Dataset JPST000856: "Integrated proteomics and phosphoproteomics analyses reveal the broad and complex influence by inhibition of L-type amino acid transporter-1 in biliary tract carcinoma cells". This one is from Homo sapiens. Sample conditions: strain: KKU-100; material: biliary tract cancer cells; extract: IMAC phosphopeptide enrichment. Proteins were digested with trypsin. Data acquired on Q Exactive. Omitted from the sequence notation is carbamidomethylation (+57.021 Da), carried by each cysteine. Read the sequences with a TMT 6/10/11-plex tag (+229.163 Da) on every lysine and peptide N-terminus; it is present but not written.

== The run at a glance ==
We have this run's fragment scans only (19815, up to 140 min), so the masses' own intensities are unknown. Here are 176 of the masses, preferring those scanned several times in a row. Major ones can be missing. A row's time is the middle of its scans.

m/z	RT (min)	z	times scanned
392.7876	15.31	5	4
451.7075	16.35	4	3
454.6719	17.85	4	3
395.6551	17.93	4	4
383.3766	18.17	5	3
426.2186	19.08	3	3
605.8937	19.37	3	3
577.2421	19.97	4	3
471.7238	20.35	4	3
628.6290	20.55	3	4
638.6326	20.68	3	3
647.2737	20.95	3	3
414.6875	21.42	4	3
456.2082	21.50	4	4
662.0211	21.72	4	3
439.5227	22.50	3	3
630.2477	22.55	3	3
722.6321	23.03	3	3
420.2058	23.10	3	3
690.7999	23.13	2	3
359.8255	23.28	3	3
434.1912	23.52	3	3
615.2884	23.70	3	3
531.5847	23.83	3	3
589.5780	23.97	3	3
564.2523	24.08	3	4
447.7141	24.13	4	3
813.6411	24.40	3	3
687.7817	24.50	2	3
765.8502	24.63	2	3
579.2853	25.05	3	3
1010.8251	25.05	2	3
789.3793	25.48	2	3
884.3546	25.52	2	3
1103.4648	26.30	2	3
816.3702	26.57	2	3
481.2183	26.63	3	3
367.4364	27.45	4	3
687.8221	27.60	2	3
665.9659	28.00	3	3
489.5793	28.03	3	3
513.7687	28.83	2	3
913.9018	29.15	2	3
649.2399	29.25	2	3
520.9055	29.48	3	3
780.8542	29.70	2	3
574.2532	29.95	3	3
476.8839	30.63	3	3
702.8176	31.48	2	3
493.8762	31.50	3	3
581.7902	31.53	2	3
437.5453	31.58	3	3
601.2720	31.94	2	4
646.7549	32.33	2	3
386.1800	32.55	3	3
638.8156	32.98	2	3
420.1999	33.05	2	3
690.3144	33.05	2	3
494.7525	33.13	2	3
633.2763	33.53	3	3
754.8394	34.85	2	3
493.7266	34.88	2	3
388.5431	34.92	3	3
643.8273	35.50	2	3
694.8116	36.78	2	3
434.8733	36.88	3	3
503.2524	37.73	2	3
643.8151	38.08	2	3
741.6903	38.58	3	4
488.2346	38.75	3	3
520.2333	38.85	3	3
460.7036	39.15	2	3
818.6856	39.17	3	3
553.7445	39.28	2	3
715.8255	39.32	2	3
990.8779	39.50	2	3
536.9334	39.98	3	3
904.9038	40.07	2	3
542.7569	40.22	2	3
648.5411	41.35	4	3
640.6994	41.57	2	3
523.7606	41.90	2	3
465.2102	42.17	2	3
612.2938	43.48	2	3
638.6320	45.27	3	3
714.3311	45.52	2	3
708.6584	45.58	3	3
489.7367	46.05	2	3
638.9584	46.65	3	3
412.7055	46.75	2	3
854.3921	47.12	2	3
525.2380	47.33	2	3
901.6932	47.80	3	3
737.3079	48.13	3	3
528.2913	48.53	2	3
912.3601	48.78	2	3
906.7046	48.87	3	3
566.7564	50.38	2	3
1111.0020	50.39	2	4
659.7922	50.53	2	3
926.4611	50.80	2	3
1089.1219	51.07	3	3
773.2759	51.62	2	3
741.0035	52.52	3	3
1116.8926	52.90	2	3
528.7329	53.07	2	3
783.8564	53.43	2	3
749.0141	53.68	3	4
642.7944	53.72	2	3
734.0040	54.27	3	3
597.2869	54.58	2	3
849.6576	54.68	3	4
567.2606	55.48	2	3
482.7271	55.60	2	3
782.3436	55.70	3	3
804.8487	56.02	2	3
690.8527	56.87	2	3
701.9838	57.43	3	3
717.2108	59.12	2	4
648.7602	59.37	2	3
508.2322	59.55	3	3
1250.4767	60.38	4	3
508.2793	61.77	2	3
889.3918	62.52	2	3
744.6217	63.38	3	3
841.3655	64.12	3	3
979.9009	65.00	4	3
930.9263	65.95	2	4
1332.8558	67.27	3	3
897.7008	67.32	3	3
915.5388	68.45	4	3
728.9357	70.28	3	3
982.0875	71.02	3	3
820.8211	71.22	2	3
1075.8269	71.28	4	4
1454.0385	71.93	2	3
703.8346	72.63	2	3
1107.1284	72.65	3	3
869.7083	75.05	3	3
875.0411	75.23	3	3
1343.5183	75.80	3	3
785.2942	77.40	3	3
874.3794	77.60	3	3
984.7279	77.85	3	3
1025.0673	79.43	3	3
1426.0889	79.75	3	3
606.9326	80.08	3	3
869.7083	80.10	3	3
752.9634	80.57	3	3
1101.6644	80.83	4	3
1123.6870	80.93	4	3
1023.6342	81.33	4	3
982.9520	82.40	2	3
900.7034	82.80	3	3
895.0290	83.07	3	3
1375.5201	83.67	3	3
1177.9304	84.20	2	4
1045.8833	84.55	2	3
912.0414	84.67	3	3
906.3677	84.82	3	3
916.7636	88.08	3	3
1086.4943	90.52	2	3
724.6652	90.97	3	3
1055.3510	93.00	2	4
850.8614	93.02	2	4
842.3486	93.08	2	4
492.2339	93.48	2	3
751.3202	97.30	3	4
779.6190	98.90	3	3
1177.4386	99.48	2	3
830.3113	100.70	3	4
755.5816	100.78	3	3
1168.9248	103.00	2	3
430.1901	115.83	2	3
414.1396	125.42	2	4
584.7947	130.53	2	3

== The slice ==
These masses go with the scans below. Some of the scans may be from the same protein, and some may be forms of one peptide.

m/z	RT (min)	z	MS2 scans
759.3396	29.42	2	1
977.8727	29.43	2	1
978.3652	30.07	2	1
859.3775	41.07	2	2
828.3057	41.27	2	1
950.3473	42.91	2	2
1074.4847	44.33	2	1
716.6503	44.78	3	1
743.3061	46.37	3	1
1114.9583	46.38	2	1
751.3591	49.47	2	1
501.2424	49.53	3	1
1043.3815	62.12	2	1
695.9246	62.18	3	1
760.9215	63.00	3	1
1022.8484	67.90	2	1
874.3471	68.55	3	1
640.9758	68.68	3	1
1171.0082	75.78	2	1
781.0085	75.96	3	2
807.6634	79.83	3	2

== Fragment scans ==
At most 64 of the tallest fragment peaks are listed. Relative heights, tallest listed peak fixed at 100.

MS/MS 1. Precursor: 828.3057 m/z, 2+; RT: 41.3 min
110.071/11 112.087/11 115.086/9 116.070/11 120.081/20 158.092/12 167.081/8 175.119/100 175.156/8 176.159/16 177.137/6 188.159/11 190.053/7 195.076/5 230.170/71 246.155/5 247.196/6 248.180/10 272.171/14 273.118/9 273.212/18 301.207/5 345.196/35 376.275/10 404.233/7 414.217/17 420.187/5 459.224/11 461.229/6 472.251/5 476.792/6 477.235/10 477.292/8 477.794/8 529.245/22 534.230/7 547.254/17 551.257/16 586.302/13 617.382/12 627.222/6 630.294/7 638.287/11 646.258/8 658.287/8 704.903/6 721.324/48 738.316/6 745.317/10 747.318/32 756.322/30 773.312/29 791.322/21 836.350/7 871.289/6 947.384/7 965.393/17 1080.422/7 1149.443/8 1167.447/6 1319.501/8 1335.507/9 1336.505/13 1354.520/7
Match: DS[Phospho]DEDM[Oxidation]SNFDR
Assignment confidence: 99%
Competing matches: none
Source protein: Prostaglandin E synthase 3 (PTGES3, Q15185)
Fragment ions: 175.119 y1; 551.257 y4; 638.287 y5; 345.196 b1; 627.222 b3; 871.289 b5; 158.092 y1-NH3; 273.118 y2-NH3; 420.187 y3-NH3; 534.230 y4-NH3; 721.324 y6-CH4SO; 836.350 y7-CH4SO; 965.393 y8-CH4SO; 1080.422 y9-CH4SO; 414.217 b2-H3PO4; 529.245 b3-H3PO4; 658.287 b4-H3PO4; 773.312 b5-H3PO4; 112.087 imm(R-NH3); 120.081 imm(F); 230.170 cleaved tag

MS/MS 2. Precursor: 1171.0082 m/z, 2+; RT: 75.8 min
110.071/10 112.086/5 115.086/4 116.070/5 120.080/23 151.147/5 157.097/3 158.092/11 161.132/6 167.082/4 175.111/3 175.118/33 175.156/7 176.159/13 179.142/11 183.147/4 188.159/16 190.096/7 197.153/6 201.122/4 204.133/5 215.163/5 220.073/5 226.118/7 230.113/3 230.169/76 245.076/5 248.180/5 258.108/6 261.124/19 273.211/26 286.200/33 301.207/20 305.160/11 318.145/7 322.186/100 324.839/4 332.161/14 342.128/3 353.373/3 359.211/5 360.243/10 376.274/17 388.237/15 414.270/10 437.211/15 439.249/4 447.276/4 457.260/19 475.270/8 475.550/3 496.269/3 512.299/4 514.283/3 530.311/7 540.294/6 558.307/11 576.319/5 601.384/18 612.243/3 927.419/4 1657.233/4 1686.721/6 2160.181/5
Match: ASSTPSS[Phospho]ETQEEFVDDFR
Assignment confidence: 35%
Competing matches: ASSTPS[Phospho]SETQEEFVDDFR, probability 30%; ASSTPSSET[Phospho]QEEFVDDFR, probability 20%
Source protein: CAP-Gly domain-containing linker protein 1 (CLIP1, P30622)
Fragment ions, assuming the first: 175.118 y1; 322.186 y2; 437.211 y3; 301.207 b1; 388.237 b2; 475.270 b3; 576.319 b4; 158.092 y1-NH3; 305.160 y2-NH3; 457.260 b3-H2O; 558.307 b4-H2O; 273.211 a1; 360.243 a2; 447.276 a3; 230.113 int TQ; 258.108 int QE; 112.086 imm(R-NH3); 120.080 imm(F); 230.169 cleaved tag

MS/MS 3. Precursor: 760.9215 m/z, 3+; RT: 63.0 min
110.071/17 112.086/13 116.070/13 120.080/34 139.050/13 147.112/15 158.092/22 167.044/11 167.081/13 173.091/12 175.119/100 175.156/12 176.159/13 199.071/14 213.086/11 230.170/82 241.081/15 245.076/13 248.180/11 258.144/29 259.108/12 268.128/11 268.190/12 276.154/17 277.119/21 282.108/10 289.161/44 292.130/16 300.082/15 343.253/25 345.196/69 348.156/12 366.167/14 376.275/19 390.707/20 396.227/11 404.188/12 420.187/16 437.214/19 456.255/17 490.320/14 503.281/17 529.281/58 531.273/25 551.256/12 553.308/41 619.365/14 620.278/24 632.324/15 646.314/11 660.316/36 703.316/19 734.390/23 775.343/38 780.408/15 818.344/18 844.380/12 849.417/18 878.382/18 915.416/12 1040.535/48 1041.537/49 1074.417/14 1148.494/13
Against scan 1, this peptide measures about 625.15 Da heavier. Shared peaks include that scan's b1, y1 and y4.
Match: DWEDDS[Phospho]DEDM[Oxidation]S[Phospho]NFDR
Assignment confidence: 99%
Competing matches: none
Source protein: Prostaglandin E synthase 3 (PTGES3, Q15185)
Fragment ions: 175.119 y1; 437.214 y3; 551.256 y4; 345.196 b1; 531.273 b2; 660.316 b3; 775.343 b4; 158.092 y1-NH3; 420.187 y3-NH3; 620.278 y5-H3PO4; 1074.417 b7-H3PO4; 503.281 a2; 632.324 a3; 112.086 imm(R-NH3); 120.080 imm(F); 230.170 cleaved tag

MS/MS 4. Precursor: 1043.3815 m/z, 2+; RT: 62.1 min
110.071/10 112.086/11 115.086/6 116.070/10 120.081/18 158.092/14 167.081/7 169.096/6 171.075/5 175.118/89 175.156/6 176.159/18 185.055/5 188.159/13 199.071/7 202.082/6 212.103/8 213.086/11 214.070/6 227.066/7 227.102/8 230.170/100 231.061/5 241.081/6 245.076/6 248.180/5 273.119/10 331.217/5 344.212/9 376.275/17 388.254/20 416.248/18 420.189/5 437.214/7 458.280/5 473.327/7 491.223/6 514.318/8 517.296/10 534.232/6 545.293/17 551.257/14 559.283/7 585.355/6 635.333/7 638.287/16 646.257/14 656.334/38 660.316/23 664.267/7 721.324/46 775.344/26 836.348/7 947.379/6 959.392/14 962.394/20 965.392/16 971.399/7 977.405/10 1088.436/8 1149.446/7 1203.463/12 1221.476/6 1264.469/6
Against scan 3, the neutral mass is about 194.99 Da lighter. Shared peaks include that scan's y1, y3 and y4.
Match: WEDDS[Phospho]DEDM[Oxidation]SNFDR
Assignment confidence: 90%
Competing matches: WEDDSDEDM[Oxidation]S[Phospho]NFDR, probability 10%
Source protein: Prostaglandin E synthase 3 (PTGES3, Q15185)
Fragment ions, assuming the first: 175.118 y1; 437.214 y3; 551.257 y4; 638.287 y5; 416.248 b1; 545.293 b2; 660.316 b3; 775.344 b4; 158.092 y1-NH3; 273.119 y2-NH3; 420.189 y3-NH3; 534.232 y4-NH3; 721.324 y6-CH4SO; 836.348 y7-CH4SO; 965.392 y8-CH4SO; 959.392 b6-H3PO4; 1088.436 b7-H3PO4; 1203.463 b8-H3PO4; 388.254 a1; 517.296 a2; 112.086 imm(R-NH3); 120.081 imm(F); 230.170 cleaved tag

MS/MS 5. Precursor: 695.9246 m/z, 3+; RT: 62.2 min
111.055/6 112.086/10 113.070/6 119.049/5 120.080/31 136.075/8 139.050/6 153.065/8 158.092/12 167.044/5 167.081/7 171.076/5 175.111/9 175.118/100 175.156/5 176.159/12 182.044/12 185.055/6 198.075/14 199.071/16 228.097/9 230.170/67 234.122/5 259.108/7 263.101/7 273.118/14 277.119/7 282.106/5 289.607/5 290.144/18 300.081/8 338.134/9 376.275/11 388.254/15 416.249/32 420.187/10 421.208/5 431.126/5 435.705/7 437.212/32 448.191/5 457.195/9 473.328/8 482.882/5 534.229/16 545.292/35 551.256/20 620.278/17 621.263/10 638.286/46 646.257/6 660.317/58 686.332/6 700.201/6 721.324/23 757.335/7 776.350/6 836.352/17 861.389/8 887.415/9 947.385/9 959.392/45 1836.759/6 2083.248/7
Same neutral mass as scan 4, at another charge and at about the same time. Shared peaks include scan 4's b1, b2, b3, y1, y3, y4 and y5.
Match: WEDDS[Phospho]DEDM[Oxidation]SNFDR
Assignment confidence: 98%
Competing matches: none
Source protein: Prostaglandin E synthase 3 (PTGES3, Q15185)
Fragment ions: 175.118 y1; 290.144 y2; 437.212 y3; 551.256 y4; 638.286 y5; 416.249 b1; 545.292 b2; 660.317 b3; 158.092 y1-NH3; 273.118 y2-NH3; 420.187 y3-NH3; 534.229 y4-NH3; 620.278 y5-H2O; 621.263 y5-NH3; 721.324 y6-CH4SO; 836.352 y7-CH4SO; 757.335 b4-H2O; 959.392 b6-H3PO4; 388.254 a1; 263.101 int FD; 112.086 imm(R-NH3); 120.080 imm(F); 230.170 cleaved tag

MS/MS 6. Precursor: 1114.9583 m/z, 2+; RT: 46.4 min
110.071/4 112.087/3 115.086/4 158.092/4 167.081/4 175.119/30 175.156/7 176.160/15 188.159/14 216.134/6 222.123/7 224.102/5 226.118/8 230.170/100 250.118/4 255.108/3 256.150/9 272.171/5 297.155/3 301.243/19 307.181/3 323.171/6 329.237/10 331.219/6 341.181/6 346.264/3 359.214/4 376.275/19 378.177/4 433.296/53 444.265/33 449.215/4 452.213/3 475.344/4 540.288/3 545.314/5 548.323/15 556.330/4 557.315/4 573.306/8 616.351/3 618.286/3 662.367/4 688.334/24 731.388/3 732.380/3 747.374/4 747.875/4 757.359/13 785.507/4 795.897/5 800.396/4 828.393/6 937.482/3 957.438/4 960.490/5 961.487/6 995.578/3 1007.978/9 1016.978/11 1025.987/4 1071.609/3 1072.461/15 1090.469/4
Match: VDEDS[Phospho]AEDT[Phospho]QSNDGK at M+1
Assignment confidence: 70%
Competing matches: VDEDS[Phospho]AEDTQS[Phospho]NDGK at M+1, probability 25%
Source protein: STE20-like serine/threonine-protein kinase (SLK, Q9H2G2)
Fragment ions, assuming the first: 376.275 y1; 433.296 y2; 548.323 y3; 662.367 y4; 329.237 b1; 444.265 b2; 573.306 b3; 688.334 b4; 731.388 y5-H2O; 960.490 y7-H3PO4; 757.359 b5-H3PO4; 828.393 b6-H3PO4; 957.438 b7-H3PO4; 1072.461 b8-H3PO4; 301.243 a1; 545.314 a3; 230.170 cleaved tag; 961.487 y7-H3PO4 isotope

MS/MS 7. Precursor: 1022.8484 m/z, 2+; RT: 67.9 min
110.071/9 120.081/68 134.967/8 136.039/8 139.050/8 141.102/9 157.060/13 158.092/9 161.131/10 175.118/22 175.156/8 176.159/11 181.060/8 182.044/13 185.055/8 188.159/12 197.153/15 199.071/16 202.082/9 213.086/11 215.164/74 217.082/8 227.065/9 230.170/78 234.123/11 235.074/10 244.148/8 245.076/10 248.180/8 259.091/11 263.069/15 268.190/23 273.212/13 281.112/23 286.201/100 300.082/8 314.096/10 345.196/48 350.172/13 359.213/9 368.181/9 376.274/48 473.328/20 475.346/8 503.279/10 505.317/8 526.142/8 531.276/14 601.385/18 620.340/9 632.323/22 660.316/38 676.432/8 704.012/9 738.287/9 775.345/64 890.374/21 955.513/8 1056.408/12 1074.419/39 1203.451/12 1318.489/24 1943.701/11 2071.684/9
Against scan 3, the neutral mass is about 236.06 Da lighter. Recurring here: that scan's b1, b2, b3 and b4.
Match: DWEDDS[Phospho]DEDM[Oxidation]SNFD
Assignment confidence: 99%
Competing matches: none
Source protein: Prostaglandin E synthase 3 (PTGES3, Q15185)
Fragment ions: 281.112 y2; 345.196 b1; 531.276 b2; 660.316 b3; 775.345 b4; 890.374 b5; 1074.419 b7-H3PO4; 1203.451 b8-H3PO4; 1318.489 b9-H3PO4; 503.279 a2; 632.323 a3; 120.081 imm(F); 230.170 cleaved tag

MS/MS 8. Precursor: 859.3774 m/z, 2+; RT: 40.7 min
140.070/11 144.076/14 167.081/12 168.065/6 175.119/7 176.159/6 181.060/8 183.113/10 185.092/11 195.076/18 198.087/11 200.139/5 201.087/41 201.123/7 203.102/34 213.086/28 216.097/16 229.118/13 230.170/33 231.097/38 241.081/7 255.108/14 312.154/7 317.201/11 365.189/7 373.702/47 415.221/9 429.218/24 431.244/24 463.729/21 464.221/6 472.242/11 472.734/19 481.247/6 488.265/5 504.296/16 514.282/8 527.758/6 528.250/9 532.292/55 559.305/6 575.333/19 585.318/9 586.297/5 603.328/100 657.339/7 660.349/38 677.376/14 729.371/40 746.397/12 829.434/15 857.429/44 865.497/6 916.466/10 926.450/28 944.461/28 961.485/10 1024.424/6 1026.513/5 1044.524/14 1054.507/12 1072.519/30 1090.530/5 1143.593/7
Match: SNTAGS[Phospho]QSQVETEA
Assignment confidence: 99%
Competing matches: none
Source protein: Peptidyl-prolyl cis-trans isomerase FKBP4 (FKBP4, Q02790)
Fragment ions: 317.201 b1; 431.244 b2; 532.292 b3; 603.328 b4; 660.349 b5; 201.087 y2-H2O; 514.282 b3-H2O; 585.318 b4-H2O; 586.297 b4-NH3; 729.371 b6-H3PO4; 857.429 b7-H3PO4; 944.461 b8-H3PO4; 1024.424 b8-H2O; 1072.519 b9-H3PO4; 504.296 a3; 575.333 a4; 198.087 int NT-H2O; 201.123 int VE-CO; 203.102 int ET-CO; 213.086 int ET-H2O; 216.097 int NT; 229.118 int VE; 231.097 int ET; 230.170 cleaved tag

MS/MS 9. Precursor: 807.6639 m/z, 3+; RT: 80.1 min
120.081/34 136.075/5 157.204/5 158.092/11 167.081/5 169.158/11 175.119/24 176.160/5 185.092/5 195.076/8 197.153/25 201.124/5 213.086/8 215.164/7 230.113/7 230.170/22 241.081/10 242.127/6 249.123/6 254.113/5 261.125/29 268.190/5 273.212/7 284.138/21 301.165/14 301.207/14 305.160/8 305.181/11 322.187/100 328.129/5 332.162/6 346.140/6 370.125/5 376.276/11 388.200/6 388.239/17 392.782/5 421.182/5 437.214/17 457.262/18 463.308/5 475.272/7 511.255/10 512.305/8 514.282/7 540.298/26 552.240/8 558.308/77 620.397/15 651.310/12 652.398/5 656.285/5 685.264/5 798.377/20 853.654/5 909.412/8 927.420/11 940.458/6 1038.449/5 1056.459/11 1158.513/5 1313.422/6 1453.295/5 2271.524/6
Match: ASST[Phospho]PSSET[Phospho]QEEFVDDFR
Assignment confidence: 40%
Competing matches: ASST[Phospho]PS[Phospho]SETQEEFVDDFR, probability 30%; ASST[Phospho]PSS[Phospho]ETQEEFVDDFR, probability 25%
Source protein: CAP-Gly domain-containing linker protein 1 (CLIP1, P30622)
Fragment ions, assuming the first: 175.119 y1; 322.187 y2; 437.214 y3; 552.240 y4; 651.310 y5; 798.377 y6; 301.207 b1; 388.239 b2; 475.272 b3; 656.285 b4; 158.092 y1-NH3; 305.160 y2-NH3; 909.412 y7-H2O; 457.262 b3-H2O; 558.308 b4-H3PO4; 273.212 a1; 167.081 int PS-H2O; 185.092 int PS; 120.081 imm(F); 230.170 cleaved tag

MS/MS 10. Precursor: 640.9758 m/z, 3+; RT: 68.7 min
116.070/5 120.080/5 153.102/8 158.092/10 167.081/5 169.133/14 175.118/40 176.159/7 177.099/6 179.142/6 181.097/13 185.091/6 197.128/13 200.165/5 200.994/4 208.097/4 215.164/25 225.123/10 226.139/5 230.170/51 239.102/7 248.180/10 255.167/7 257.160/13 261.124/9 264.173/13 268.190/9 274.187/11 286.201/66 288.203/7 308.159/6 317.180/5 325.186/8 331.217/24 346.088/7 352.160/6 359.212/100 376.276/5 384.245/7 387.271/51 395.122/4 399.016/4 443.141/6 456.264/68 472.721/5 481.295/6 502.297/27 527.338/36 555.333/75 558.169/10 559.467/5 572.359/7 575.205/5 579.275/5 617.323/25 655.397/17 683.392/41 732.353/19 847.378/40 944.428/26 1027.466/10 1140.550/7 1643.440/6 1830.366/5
Match: EPVQLT[Phospho]PDDDDIVR
Assignment confidence: 99%
Competing matches: none
Source protein: Protein kinase C iota type (PRKCI, P41743)
Fragment ions: 175.118 y1; 274.187 y2; 387.271 y3; 502.297 y4; 617.323 y5; 732.353 y6; 847.378 y7; 944.428 y8; 472.721 y8(2+); 359.212 b1; 456.264 b2; 555.333 b3; 683.392 b4; 158.092 y1-NH3; 257.160 y2-NH3; 1027.466 y9-H3PO4; 1140.550 y10-H3PO4; 331.217 a1; 527.338 a3; 655.397 a4; 169.133 int PV-CO; 197.128 int PV; 325.186 int PVQ; 346.088 int DDD; 443.141 int PDDD; 558.169 int PDDDD; 230.170 cleaved tag

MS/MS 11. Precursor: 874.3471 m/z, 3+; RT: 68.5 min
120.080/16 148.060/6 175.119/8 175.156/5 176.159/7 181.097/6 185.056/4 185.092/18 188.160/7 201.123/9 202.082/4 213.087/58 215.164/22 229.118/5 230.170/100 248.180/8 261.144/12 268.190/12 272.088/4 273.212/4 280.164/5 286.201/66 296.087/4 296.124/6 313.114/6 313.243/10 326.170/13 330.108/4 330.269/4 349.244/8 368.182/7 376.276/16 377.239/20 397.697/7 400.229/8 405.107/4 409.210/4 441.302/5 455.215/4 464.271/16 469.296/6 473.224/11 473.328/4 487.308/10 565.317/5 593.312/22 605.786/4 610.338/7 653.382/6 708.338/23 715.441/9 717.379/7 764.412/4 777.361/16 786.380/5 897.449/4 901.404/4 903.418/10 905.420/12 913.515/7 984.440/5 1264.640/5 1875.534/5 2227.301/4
Match: FSEDS[Phospho]QDS[Phospho]DDEKM[Oxidation]PDLE
Assignment confidence: 99%
Competing matches: none
Source protein: a variant or close relative of Prostaglandin E synthase 3 (PTGES3, Q15185)
Fragment ions: 148.060 y1; 261.144 y2; 473.224 y4; 377.239 b1; 464.271 b2; 593.312 b3; 708.338 b4; 455.215 y4-H2O; 913.515 y6-CH4SO; 777.361 b5-H3PO4; 905.420 b6-H3PO4; 349.244 a1; 565.317 a3; 326.170 int PDL; 717.379 int KM[Oxidation]PD; 120.080 imm(F); 230.170 cleaved tag

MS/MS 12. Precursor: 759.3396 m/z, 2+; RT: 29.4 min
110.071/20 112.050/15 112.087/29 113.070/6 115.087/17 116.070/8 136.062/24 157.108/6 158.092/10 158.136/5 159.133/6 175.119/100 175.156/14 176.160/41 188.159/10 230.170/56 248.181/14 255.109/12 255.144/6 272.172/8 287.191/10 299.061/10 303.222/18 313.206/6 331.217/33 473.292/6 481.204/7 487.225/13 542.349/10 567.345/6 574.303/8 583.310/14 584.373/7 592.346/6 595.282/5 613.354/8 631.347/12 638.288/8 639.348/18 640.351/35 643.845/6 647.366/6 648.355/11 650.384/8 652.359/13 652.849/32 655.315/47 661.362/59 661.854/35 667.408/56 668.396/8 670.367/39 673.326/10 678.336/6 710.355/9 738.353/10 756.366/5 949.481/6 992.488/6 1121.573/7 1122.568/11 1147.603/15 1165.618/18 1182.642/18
Match: TPRT[Phospho]PAS[Phospho]QDR
Assignment confidence: 99%
Competing matches: none
Source protein: Cell division cycle 5-like protein (CDC5L, Q99459)
Fragment ions: 175.119 y1; 331.217 b1; 584.373 b3; 157.108 y1-H2O; 158.092 y1-NH3; 487.225 y4-H3PO4; 655.315 y6-H3PO4; 567.345 b3-NH3; 667.408 b4-H3PO4; 303.222 a1; 710.355 precursor-H3PO4(2+); 112.087 imm(R-NH3); 230.170 cleaved tag

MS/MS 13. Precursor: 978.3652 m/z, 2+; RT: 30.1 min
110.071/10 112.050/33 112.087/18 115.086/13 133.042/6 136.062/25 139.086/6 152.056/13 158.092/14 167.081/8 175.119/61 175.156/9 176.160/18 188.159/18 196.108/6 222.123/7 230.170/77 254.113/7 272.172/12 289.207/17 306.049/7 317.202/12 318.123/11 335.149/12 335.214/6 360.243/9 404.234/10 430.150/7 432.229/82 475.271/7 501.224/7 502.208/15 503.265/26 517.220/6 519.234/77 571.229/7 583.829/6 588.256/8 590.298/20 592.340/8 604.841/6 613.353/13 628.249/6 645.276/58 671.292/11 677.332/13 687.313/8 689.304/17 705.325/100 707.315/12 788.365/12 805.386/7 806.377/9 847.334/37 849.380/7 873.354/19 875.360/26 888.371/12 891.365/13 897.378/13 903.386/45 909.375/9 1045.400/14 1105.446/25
Match: SDASDM[Oxidation]NSDTS[Phospho]PSCR at M+1
Assignment confidence: 75%
Competing matches: SDASDM[Oxidation]N[Deamidated]S[Phospho]DTSPSCR, probability 15%
Source protein: Proline and serine-rich protein 2 (PROSER2, Q86WR7)
Fragment ions, assuming the first: 175.119 y1; 335.149 y2; 519.234 y4; 317.202 b1; 432.229 b2; 503.265 b3; 590.298 b4; 705.325 b5; 158.092 y1-NH3; 318.123 y2-NH3; 501.224 y4-H2O; 502.208 y4-NH3; 588.256 y5-H3PO4; 689.304 y6-H3PO4; 891.365 y8-H3PO4; 687.313 b5-H2O; 788.365 b6-CH4SO; 289.207 a1; 404.234 a2; 475.271 a3; 677.332 a5; 112.087 imm(R-NH3); 133.042 imm(C(cam)); 230.170 cleaved tag

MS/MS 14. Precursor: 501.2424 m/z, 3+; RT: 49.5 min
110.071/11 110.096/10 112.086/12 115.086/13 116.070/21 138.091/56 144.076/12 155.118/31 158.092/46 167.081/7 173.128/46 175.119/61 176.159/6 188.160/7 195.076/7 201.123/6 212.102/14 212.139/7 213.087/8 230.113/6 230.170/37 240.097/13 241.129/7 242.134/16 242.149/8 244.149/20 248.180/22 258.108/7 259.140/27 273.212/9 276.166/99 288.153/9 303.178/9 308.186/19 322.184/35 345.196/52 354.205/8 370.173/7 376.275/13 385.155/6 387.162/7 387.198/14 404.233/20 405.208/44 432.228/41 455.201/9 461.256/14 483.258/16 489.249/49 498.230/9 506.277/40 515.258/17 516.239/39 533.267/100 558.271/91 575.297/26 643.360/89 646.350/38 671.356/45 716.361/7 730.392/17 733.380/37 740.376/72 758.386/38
Match: DSGS[Phospho]ISLQETR
Assignment confidence: 99%
Competing matches: none
Source protein: STE20-like serine/threonine-protein kinase (SLK, Q9H2G2)
Fragment ions: 175.119 y1; 276.166 y2; 405.208 y3; 533.267 y4; 646.350 y5; 733.380 y6; 345.196 b1; 432.228 b2; 489.249 b3; 158.092 y1-NH3; 259.140 y2-NH3; 387.198 y3-H2O; 515.258 y4-H2O; 516.239 y4-NH3; 716.361 y6-NH3; 498.230 y8-H2O(2+); 558.271 b4-H3PO4; 671.356 b5-H3PO4; 758.386 b6-H3PO4; 404.233 a2; 461.256 a3; 173.128 int IS-CO; 201.123 int IS; 230.113 int QE-CO; 240.097 int QE-H2O; 242.149 int LQ; 258.108 int QE; 112.086 imm(R-NH3); 230.170 cleaved tag

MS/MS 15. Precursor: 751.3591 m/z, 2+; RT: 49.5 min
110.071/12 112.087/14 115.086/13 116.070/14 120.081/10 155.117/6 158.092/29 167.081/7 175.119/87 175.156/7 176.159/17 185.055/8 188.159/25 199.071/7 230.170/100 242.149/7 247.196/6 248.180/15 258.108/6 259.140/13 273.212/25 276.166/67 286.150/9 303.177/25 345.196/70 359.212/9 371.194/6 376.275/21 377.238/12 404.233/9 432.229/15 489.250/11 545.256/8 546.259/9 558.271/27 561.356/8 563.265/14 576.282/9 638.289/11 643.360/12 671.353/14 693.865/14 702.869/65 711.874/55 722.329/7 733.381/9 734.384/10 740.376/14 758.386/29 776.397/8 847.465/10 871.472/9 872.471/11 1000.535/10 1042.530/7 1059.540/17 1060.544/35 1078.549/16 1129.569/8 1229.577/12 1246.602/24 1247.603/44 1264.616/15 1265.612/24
Same neutral mass as scan 14, at another charge and at about the same time. The peaks in common include scan 14's b1, b2, b3, y1, y2 and y6.
Match: DSGS[Phospho]ISLQETR
Assignment confidence: 65%
Competing matches: DSGSIS[Phospho]LQETR, probability 35%
Source protein: STE20-like serine/threonine-protein kinase (SLK, Q9H2G2)
Fragment ions, assuming the first: 175.119 y1; 276.166 y2; 733.381 y6; 345.196 b1; 432.229 b2; 489.250 b3; 158.092 y1-NH3; 259.140 y2-NH3; 1059.540 y10-H3PO4; 558.271 b4-H3PO4; 671.353 b5-H3PO4; 758.386 b6-H3PO4; 871.472 b7-H3PO4; 404.233 a2; 371.194 int LQE; 112.087 imm(R-NH3); 230.170 cleaved tag

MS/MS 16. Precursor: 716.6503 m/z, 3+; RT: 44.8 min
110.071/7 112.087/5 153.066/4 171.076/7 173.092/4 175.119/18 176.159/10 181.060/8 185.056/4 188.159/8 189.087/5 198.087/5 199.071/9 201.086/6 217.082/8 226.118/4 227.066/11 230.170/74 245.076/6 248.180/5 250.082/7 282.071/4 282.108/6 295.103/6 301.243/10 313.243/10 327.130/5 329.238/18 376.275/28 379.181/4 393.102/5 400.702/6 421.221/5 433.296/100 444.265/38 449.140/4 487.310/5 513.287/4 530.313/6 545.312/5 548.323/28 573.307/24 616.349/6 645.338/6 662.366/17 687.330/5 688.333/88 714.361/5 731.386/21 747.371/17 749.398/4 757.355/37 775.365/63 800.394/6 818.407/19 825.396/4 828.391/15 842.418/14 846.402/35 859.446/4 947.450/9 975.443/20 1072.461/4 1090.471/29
Match: VDEDSAEDTQS[Phospho]NDGK
Assignment confidence: 55%
Competing matches: VDEDSAEDT[Phospho]QSNDGK, probability 40%
Source protein: STE20-like serine/threonine-protein kinase (SLK, Q9H2G2)
Fragment ions, assuming the first: 376.275 y1; 433.296 y2; 548.323 y3; 662.366 y4; 329.238 b1; 444.265 b2; 573.307 b3; 688.333 b4; 775.365 b5; 846.402 b6; 975.443 b7; 1090.471 b8; 530.313 y3-H2O; 645.338 y4-NH3; 731.386 y5-H3PO4; 859.446 y6-H3PO4; 757.355 b5-H2O; 828.391 b6-H2O; 1072.461 b8-H2O; 301.243 a1; 545.312 a3; 747.371 a5; 818.407 a6; 947.450 a7; 173.092 int AE-CO; 189.087 int DT-CO; 199.071 int DT-H2O; 201.086 int AE; 217.082 int DT; 227.066 int DE-H2O; 245.076 int DE; 230.170 cleaved tag

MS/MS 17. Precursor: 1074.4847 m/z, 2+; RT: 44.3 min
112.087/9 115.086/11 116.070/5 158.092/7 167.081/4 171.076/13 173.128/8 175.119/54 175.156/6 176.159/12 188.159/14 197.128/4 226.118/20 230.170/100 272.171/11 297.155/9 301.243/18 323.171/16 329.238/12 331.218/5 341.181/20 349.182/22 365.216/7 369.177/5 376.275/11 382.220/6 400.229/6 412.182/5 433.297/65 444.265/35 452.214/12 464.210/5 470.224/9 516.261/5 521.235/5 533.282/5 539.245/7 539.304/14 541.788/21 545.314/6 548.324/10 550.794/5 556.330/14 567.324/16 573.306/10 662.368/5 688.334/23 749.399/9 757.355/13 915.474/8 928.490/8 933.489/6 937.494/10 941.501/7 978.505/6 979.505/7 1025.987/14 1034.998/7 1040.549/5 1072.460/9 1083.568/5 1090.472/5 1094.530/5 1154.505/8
Match: VDEDS[Phospho]AEDTQSNDGK
Assignment confidence: 90%
Competing matches: none
Source protein: STE20-like serine/threonine-protein kinase (SLK, Q9H2G2)
Fragment ions: 376.275 y1; 433.297 y2; 548.324 y3; 662.368 y4; 749.399 y5; 978.505 y7; 329.238 b1; 444.265 b2; 573.306 b3; 688.334 b4; 757.355 b5-H3PO4; 1072.460 b8-H3PO4; 301.243 a1; 545.314 a3; 230.170 cleaved tag; 979.505 y7 isotope

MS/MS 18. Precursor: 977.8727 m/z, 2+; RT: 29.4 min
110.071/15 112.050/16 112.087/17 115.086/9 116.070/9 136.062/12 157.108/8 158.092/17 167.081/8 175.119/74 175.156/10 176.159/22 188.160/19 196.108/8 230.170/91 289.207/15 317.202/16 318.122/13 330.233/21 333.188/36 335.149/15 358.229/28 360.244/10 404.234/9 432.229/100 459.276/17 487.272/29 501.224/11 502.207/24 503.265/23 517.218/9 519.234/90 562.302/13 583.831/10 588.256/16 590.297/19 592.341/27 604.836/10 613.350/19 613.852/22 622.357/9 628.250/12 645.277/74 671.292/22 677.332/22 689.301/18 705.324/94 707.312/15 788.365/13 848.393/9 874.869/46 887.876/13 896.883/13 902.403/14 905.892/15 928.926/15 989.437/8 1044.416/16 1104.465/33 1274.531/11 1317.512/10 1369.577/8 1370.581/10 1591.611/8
Match: SDASDM[Oxidation]NSDTS[Phospho]PSCR
Assignment confidence: 80%
Competing matches: SDASDM[Oxidation]NS[Phospho]DTSPSCR, probability 15%
Source protein: Proline and serine-rich protein 2 (PROSER2, Q86WR7)
Fragment ions, assuming the first: 175.119 y1; 335.149 y2; 519.234 y4; 317.202 b1; 432.229 b2; 503.265 b3; 590.297 b4; 705.324 b5; 157.108 y1-H2O; 158.092 y1-NH3; 318.122 y2-NH3; 501.224 y4-H2O; 502.207 y4-NH3; 588.256 y5-H3PO4; 689.301 y6-H3PO4; 788.365 b6-CH4SO; 902.403 b7-CH4SO; 989.437 b8-CH4SO; 1104.465 b9-CH4SO; 289.207 a1; 404.234 a2; 562.302 a4; 677.332 a5; 112.087 imm(R-NH3); 230.170 cleaved tag

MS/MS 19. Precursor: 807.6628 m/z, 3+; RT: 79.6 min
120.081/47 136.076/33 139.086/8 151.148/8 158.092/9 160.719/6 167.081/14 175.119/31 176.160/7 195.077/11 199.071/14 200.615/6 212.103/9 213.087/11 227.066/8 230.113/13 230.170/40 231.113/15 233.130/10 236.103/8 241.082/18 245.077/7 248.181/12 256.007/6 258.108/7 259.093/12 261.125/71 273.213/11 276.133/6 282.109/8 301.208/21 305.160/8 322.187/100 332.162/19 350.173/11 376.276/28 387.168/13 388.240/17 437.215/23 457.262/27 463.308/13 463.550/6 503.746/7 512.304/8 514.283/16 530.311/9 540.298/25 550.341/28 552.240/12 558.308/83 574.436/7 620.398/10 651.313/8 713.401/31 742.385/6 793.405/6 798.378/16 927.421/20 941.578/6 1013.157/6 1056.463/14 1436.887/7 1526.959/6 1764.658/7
Match: ASST[Phospho]PSSET[Phospho]QEEFVDDFR
Assignment confidence: 25%
Competing matches: ASST[Phospho]PSS[Phospho]ETQEEFVDDFR, probability 25%; ASS[Phospho]TPSSET[Phospho]QEEFVDDFR, probability 15%; ASS[Phospho]TPSS[Phospho]ETQEEFVDDFR, probability 15%
Source protein: CAP-Gly domain-containing linker protein 1 (CLIP1, P30622), if the peptide is right
Fragment ions, assuming the first: 175.119 y1; 322.187 y2; 437.215 y3; 552.240 y4; 651.313 y5; 798.378 y6; 927.421 y7; 301.208 b1; 388.240 b2; 158.092 y1-NH3; 305.160 y2-NH3; 457.262 b3-H2O; 558.308 b4-H3PO4; 273.213 a1; 230.113 int QE-CO; 241.082 int EE-H2O; 258.108 int QE; 259.093 int EE; 120.081 imm(F); 230.170 cleaved tag

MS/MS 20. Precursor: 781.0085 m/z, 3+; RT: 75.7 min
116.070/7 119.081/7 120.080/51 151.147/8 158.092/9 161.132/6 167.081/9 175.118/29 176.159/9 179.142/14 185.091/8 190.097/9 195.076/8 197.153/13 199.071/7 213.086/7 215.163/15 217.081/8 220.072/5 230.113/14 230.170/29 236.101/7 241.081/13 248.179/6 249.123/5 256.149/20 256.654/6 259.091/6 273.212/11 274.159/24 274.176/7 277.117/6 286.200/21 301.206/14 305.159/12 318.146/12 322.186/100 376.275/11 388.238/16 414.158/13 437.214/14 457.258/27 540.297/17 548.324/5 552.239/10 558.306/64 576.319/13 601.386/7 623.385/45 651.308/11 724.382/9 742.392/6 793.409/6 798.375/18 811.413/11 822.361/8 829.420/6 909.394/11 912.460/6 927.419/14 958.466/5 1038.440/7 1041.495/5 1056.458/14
Match: ASSTPS[Phospho]SETQEEFVDDFR
Assignment confidence: 50%
Competing matches: ASSTPSS[Phospho]ETQEEFVDDFR, probability 20%; ASST[Phospho]PSSETQEEFVDDFR, probability 10%; ASSTPSSET[Phospho]QEEFVDDFR, probability 10%
Source protein: CAP-Gly domain-containing linker protein 1 (CLIP1, P30622)
Fragment ions, assuming the first: 175.118 y1; 322.186 y2; 437.214 y3; 552.239 y4; 651.308 y5; 798.375 y6; 301.206 b1; 388.238 b2; 576.319 b4; 158.092 y1-NH3; 305.159 y2-NH3; 457.258 b3-H2O; 558.306 b4-H2O; 742.392 b6-H3PO4; 822.361 b6-H2O; 829.420 b7-H3PO4; 909.394 b7-H2O; 958.466 b8-H3PO4; 1038.440 b8-H2O; 273.212 a1; 548.324 a4; 199.071 int SE-H2O; 217.081 int SE; 230.113 int TQ; 241.081 int EE-H2O; 249.123 int EF-CO; 259.091 int EE; 277.117 int EF; 120.080 imm(F); 230.170 cleaved tag

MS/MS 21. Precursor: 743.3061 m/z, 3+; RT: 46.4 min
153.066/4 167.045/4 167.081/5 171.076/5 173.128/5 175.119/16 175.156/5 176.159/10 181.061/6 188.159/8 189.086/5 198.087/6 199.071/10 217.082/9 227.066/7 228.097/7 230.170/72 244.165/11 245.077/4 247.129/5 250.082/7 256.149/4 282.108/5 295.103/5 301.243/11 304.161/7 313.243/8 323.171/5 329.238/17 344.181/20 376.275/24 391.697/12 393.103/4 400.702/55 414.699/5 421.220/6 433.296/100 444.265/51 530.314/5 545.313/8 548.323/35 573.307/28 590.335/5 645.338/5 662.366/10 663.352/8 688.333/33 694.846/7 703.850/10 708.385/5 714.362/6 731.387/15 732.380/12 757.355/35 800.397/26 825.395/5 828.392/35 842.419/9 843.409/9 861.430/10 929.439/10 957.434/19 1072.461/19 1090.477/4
Relative to scan 17, the neutral mass is about 79.94 Da heavier. Shared peaks include that scan's b1, b2, b3, b4, y1, y2, y3 and y4.
Match: VDEDS[Phospho]AEDT[Phospho]QSNDGK
Assignment confidence: 65%
Competing matches: VDEDS[Phospho]AEDTQS[Phospho]NDGK, probability 35%
Source protein: STE20-like serine/threonine-protein kinase (SLK, Q9H2G2)
Fragment ions, assuming the first: 376.275 y1; 433.296 y2; 548.323 y3; 662.366 y4; 329.238 b1; 444.265 b2; 573.307 b3; 688.333 b4; 530.314 y3-H2O; 645.338 y4-NH3; 323.171 y4-NH3(2+); 731.387 y5-H2O; 757.355 b5-H3PO4; 828.392 b6-H3PO4; 957.434 b7-H3PO4; 1072.461 b8-H3PO4; 301.243 a1; 545.313 a3; 217.082 int DE-CO; 227.066 int DE-H2O; 245.077 int DE; 230.170 cleaved tag

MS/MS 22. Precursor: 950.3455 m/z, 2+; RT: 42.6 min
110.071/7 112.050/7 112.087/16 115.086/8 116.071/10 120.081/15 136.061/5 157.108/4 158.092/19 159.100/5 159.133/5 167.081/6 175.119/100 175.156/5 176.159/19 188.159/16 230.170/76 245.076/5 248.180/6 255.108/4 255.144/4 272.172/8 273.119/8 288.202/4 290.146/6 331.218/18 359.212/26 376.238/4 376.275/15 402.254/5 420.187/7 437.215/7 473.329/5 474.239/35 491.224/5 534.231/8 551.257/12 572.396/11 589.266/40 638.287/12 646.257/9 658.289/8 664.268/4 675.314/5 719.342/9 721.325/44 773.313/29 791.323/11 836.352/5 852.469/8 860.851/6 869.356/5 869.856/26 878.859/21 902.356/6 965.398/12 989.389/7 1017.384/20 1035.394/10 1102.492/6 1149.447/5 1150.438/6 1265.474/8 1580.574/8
Relative to scan 4, this peptide measures about 186.07 Da lighter. The peaks in common include that scan's y1, y3, y4 and y5. Moved by the same mass: that scan's b2 to 359.212 (b1 here), b3 to 474.239 (b2 here), b4 to 589.266 (b3 here).
Match: EDDS[Phospho]DEDM[Oxidation]SNFDR
Assignment confidence: 55%
Competing matches: EDDSDEDM[Oxidation]S[Phospho]NFDR, probability 45%
Source protein: Prostaglandin E synthase 3 (PTGES3, Q15185)
Fragment ions, assuming the first: 175.119 y1; 290.146 y2; 437.215 y3; 551.257 y4; 638.287 y5; 359.212 b1; 474.239 b2; 589.266 b3; 157.108 y1-H2O; 158.092 y1-NH3; 273.119 y2-NH3; 420.187 y3-NH3; 534.231 y4-NH3; 721.325 y6-CH4SO; 836.352 y7-CH4SO; 965.398 y8-CH4SO; 658.289 b4-H3PO4; 773.313 b5-H3PO4; 902.356 b6-H3PO4; 1017.384 b7-H3PO4; 331.218 a1; 245.076 int DE; 112.087 imm(R-NH3); 120.081 imm(F); 230.170 cleaved tag

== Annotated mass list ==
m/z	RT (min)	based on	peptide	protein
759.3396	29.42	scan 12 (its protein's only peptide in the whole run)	TPRT[Phospho]PAS[Phospho]QDR	CDC5L (rests on one peptide)
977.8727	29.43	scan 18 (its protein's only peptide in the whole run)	SDASDM[Oxidation]NSDTS[Phospho]PSCR (site uncertain)	PROSER2 (rests on one peptide)
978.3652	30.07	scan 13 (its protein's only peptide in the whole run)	SDASDM[Oxidation]NSDTS[Phospho]PSCR at M+1 (modification uncertain)	PROSER2 (rests on one peptide)
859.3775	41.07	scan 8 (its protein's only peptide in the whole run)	SNTAGS[Phospho]QSQVETEA	FKBP4 (rests on one peptide)
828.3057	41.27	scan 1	DS[Phospho]DEDM[Oxidation]SNFDR	PTGES3
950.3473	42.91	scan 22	EDDS[Phospho]DEDM[Oxidation]SNFDR (site uncertain)	PTGES3
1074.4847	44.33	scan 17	VDEDS[Phospho]AEDTQSNDGK	SLK
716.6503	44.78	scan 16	VDEDSAEDTQS[Phospho]NDGK (site uncertain)	SLK
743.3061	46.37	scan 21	VDEDS[Phospho]AEDT[Phospho]QSNDGK (site uncertain)	SLK
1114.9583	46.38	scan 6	VDEDS[Phospho]AEDT[Phospho]QSNDGK at M+1 (site uncertain)	SLK
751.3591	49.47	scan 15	DSGS[Phospho]ISLQETR (site uncertain)	SLK
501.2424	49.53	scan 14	DSGS[Phospho]ISLQETR	SLK
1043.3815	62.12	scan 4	WEDDS[Phospho]DEDM[Oxidation]SNFDR (site uncertain)	PTGES3
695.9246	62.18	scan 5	WEDDS[Phospho]DEDM[Oxidation]SNFDR	PTGES3
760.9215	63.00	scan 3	DWEDDS[Phospho]DEDM[Oxidation]S[Phospho]NFDR	PTGES3
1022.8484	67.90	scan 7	DWEDDS[Phospho]DEDM[Oxidation]SNFD	PTGES3
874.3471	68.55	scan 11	FSEDS[Phospho]QDS[Phospho]DDEKM[Oxidation]PDLE	a variant or close relative of PTGES3
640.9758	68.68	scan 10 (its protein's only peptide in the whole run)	EPVQLT[Phospho]PDDDDIVR	PRKCI (rests on one peptide)
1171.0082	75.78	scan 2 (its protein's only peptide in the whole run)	ASSTPSS[Phospho]ETQEEFVDDFR (site uncertain)	CLIP1 (rests on one peptide)
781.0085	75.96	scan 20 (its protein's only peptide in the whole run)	ASSTPS[Phospho]SETQEEFVDDFR (site uncertain)	CLIP1 (rests on one peptide)
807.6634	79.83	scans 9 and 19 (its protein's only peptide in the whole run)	ASST[Phospho]PSSET[Phospho]QEEFVDDFR (site uncertain)	CLIP1 (rests on one peptide)

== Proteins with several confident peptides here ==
- Scans 1, 3, 4, 5, 7, 11 and 22: 6 peptides of Prostaglandin E synthase 3 (PTGES3, Q15185) or of its close relatives.
- Scans 6, 14, 15, 16, 17 and 21: 2 peptides of STE20-like serine/threonine-protein kinase (SLK, Q9H2G2). These scans cover residues 561-575 and 776-786 of its 1235 residues.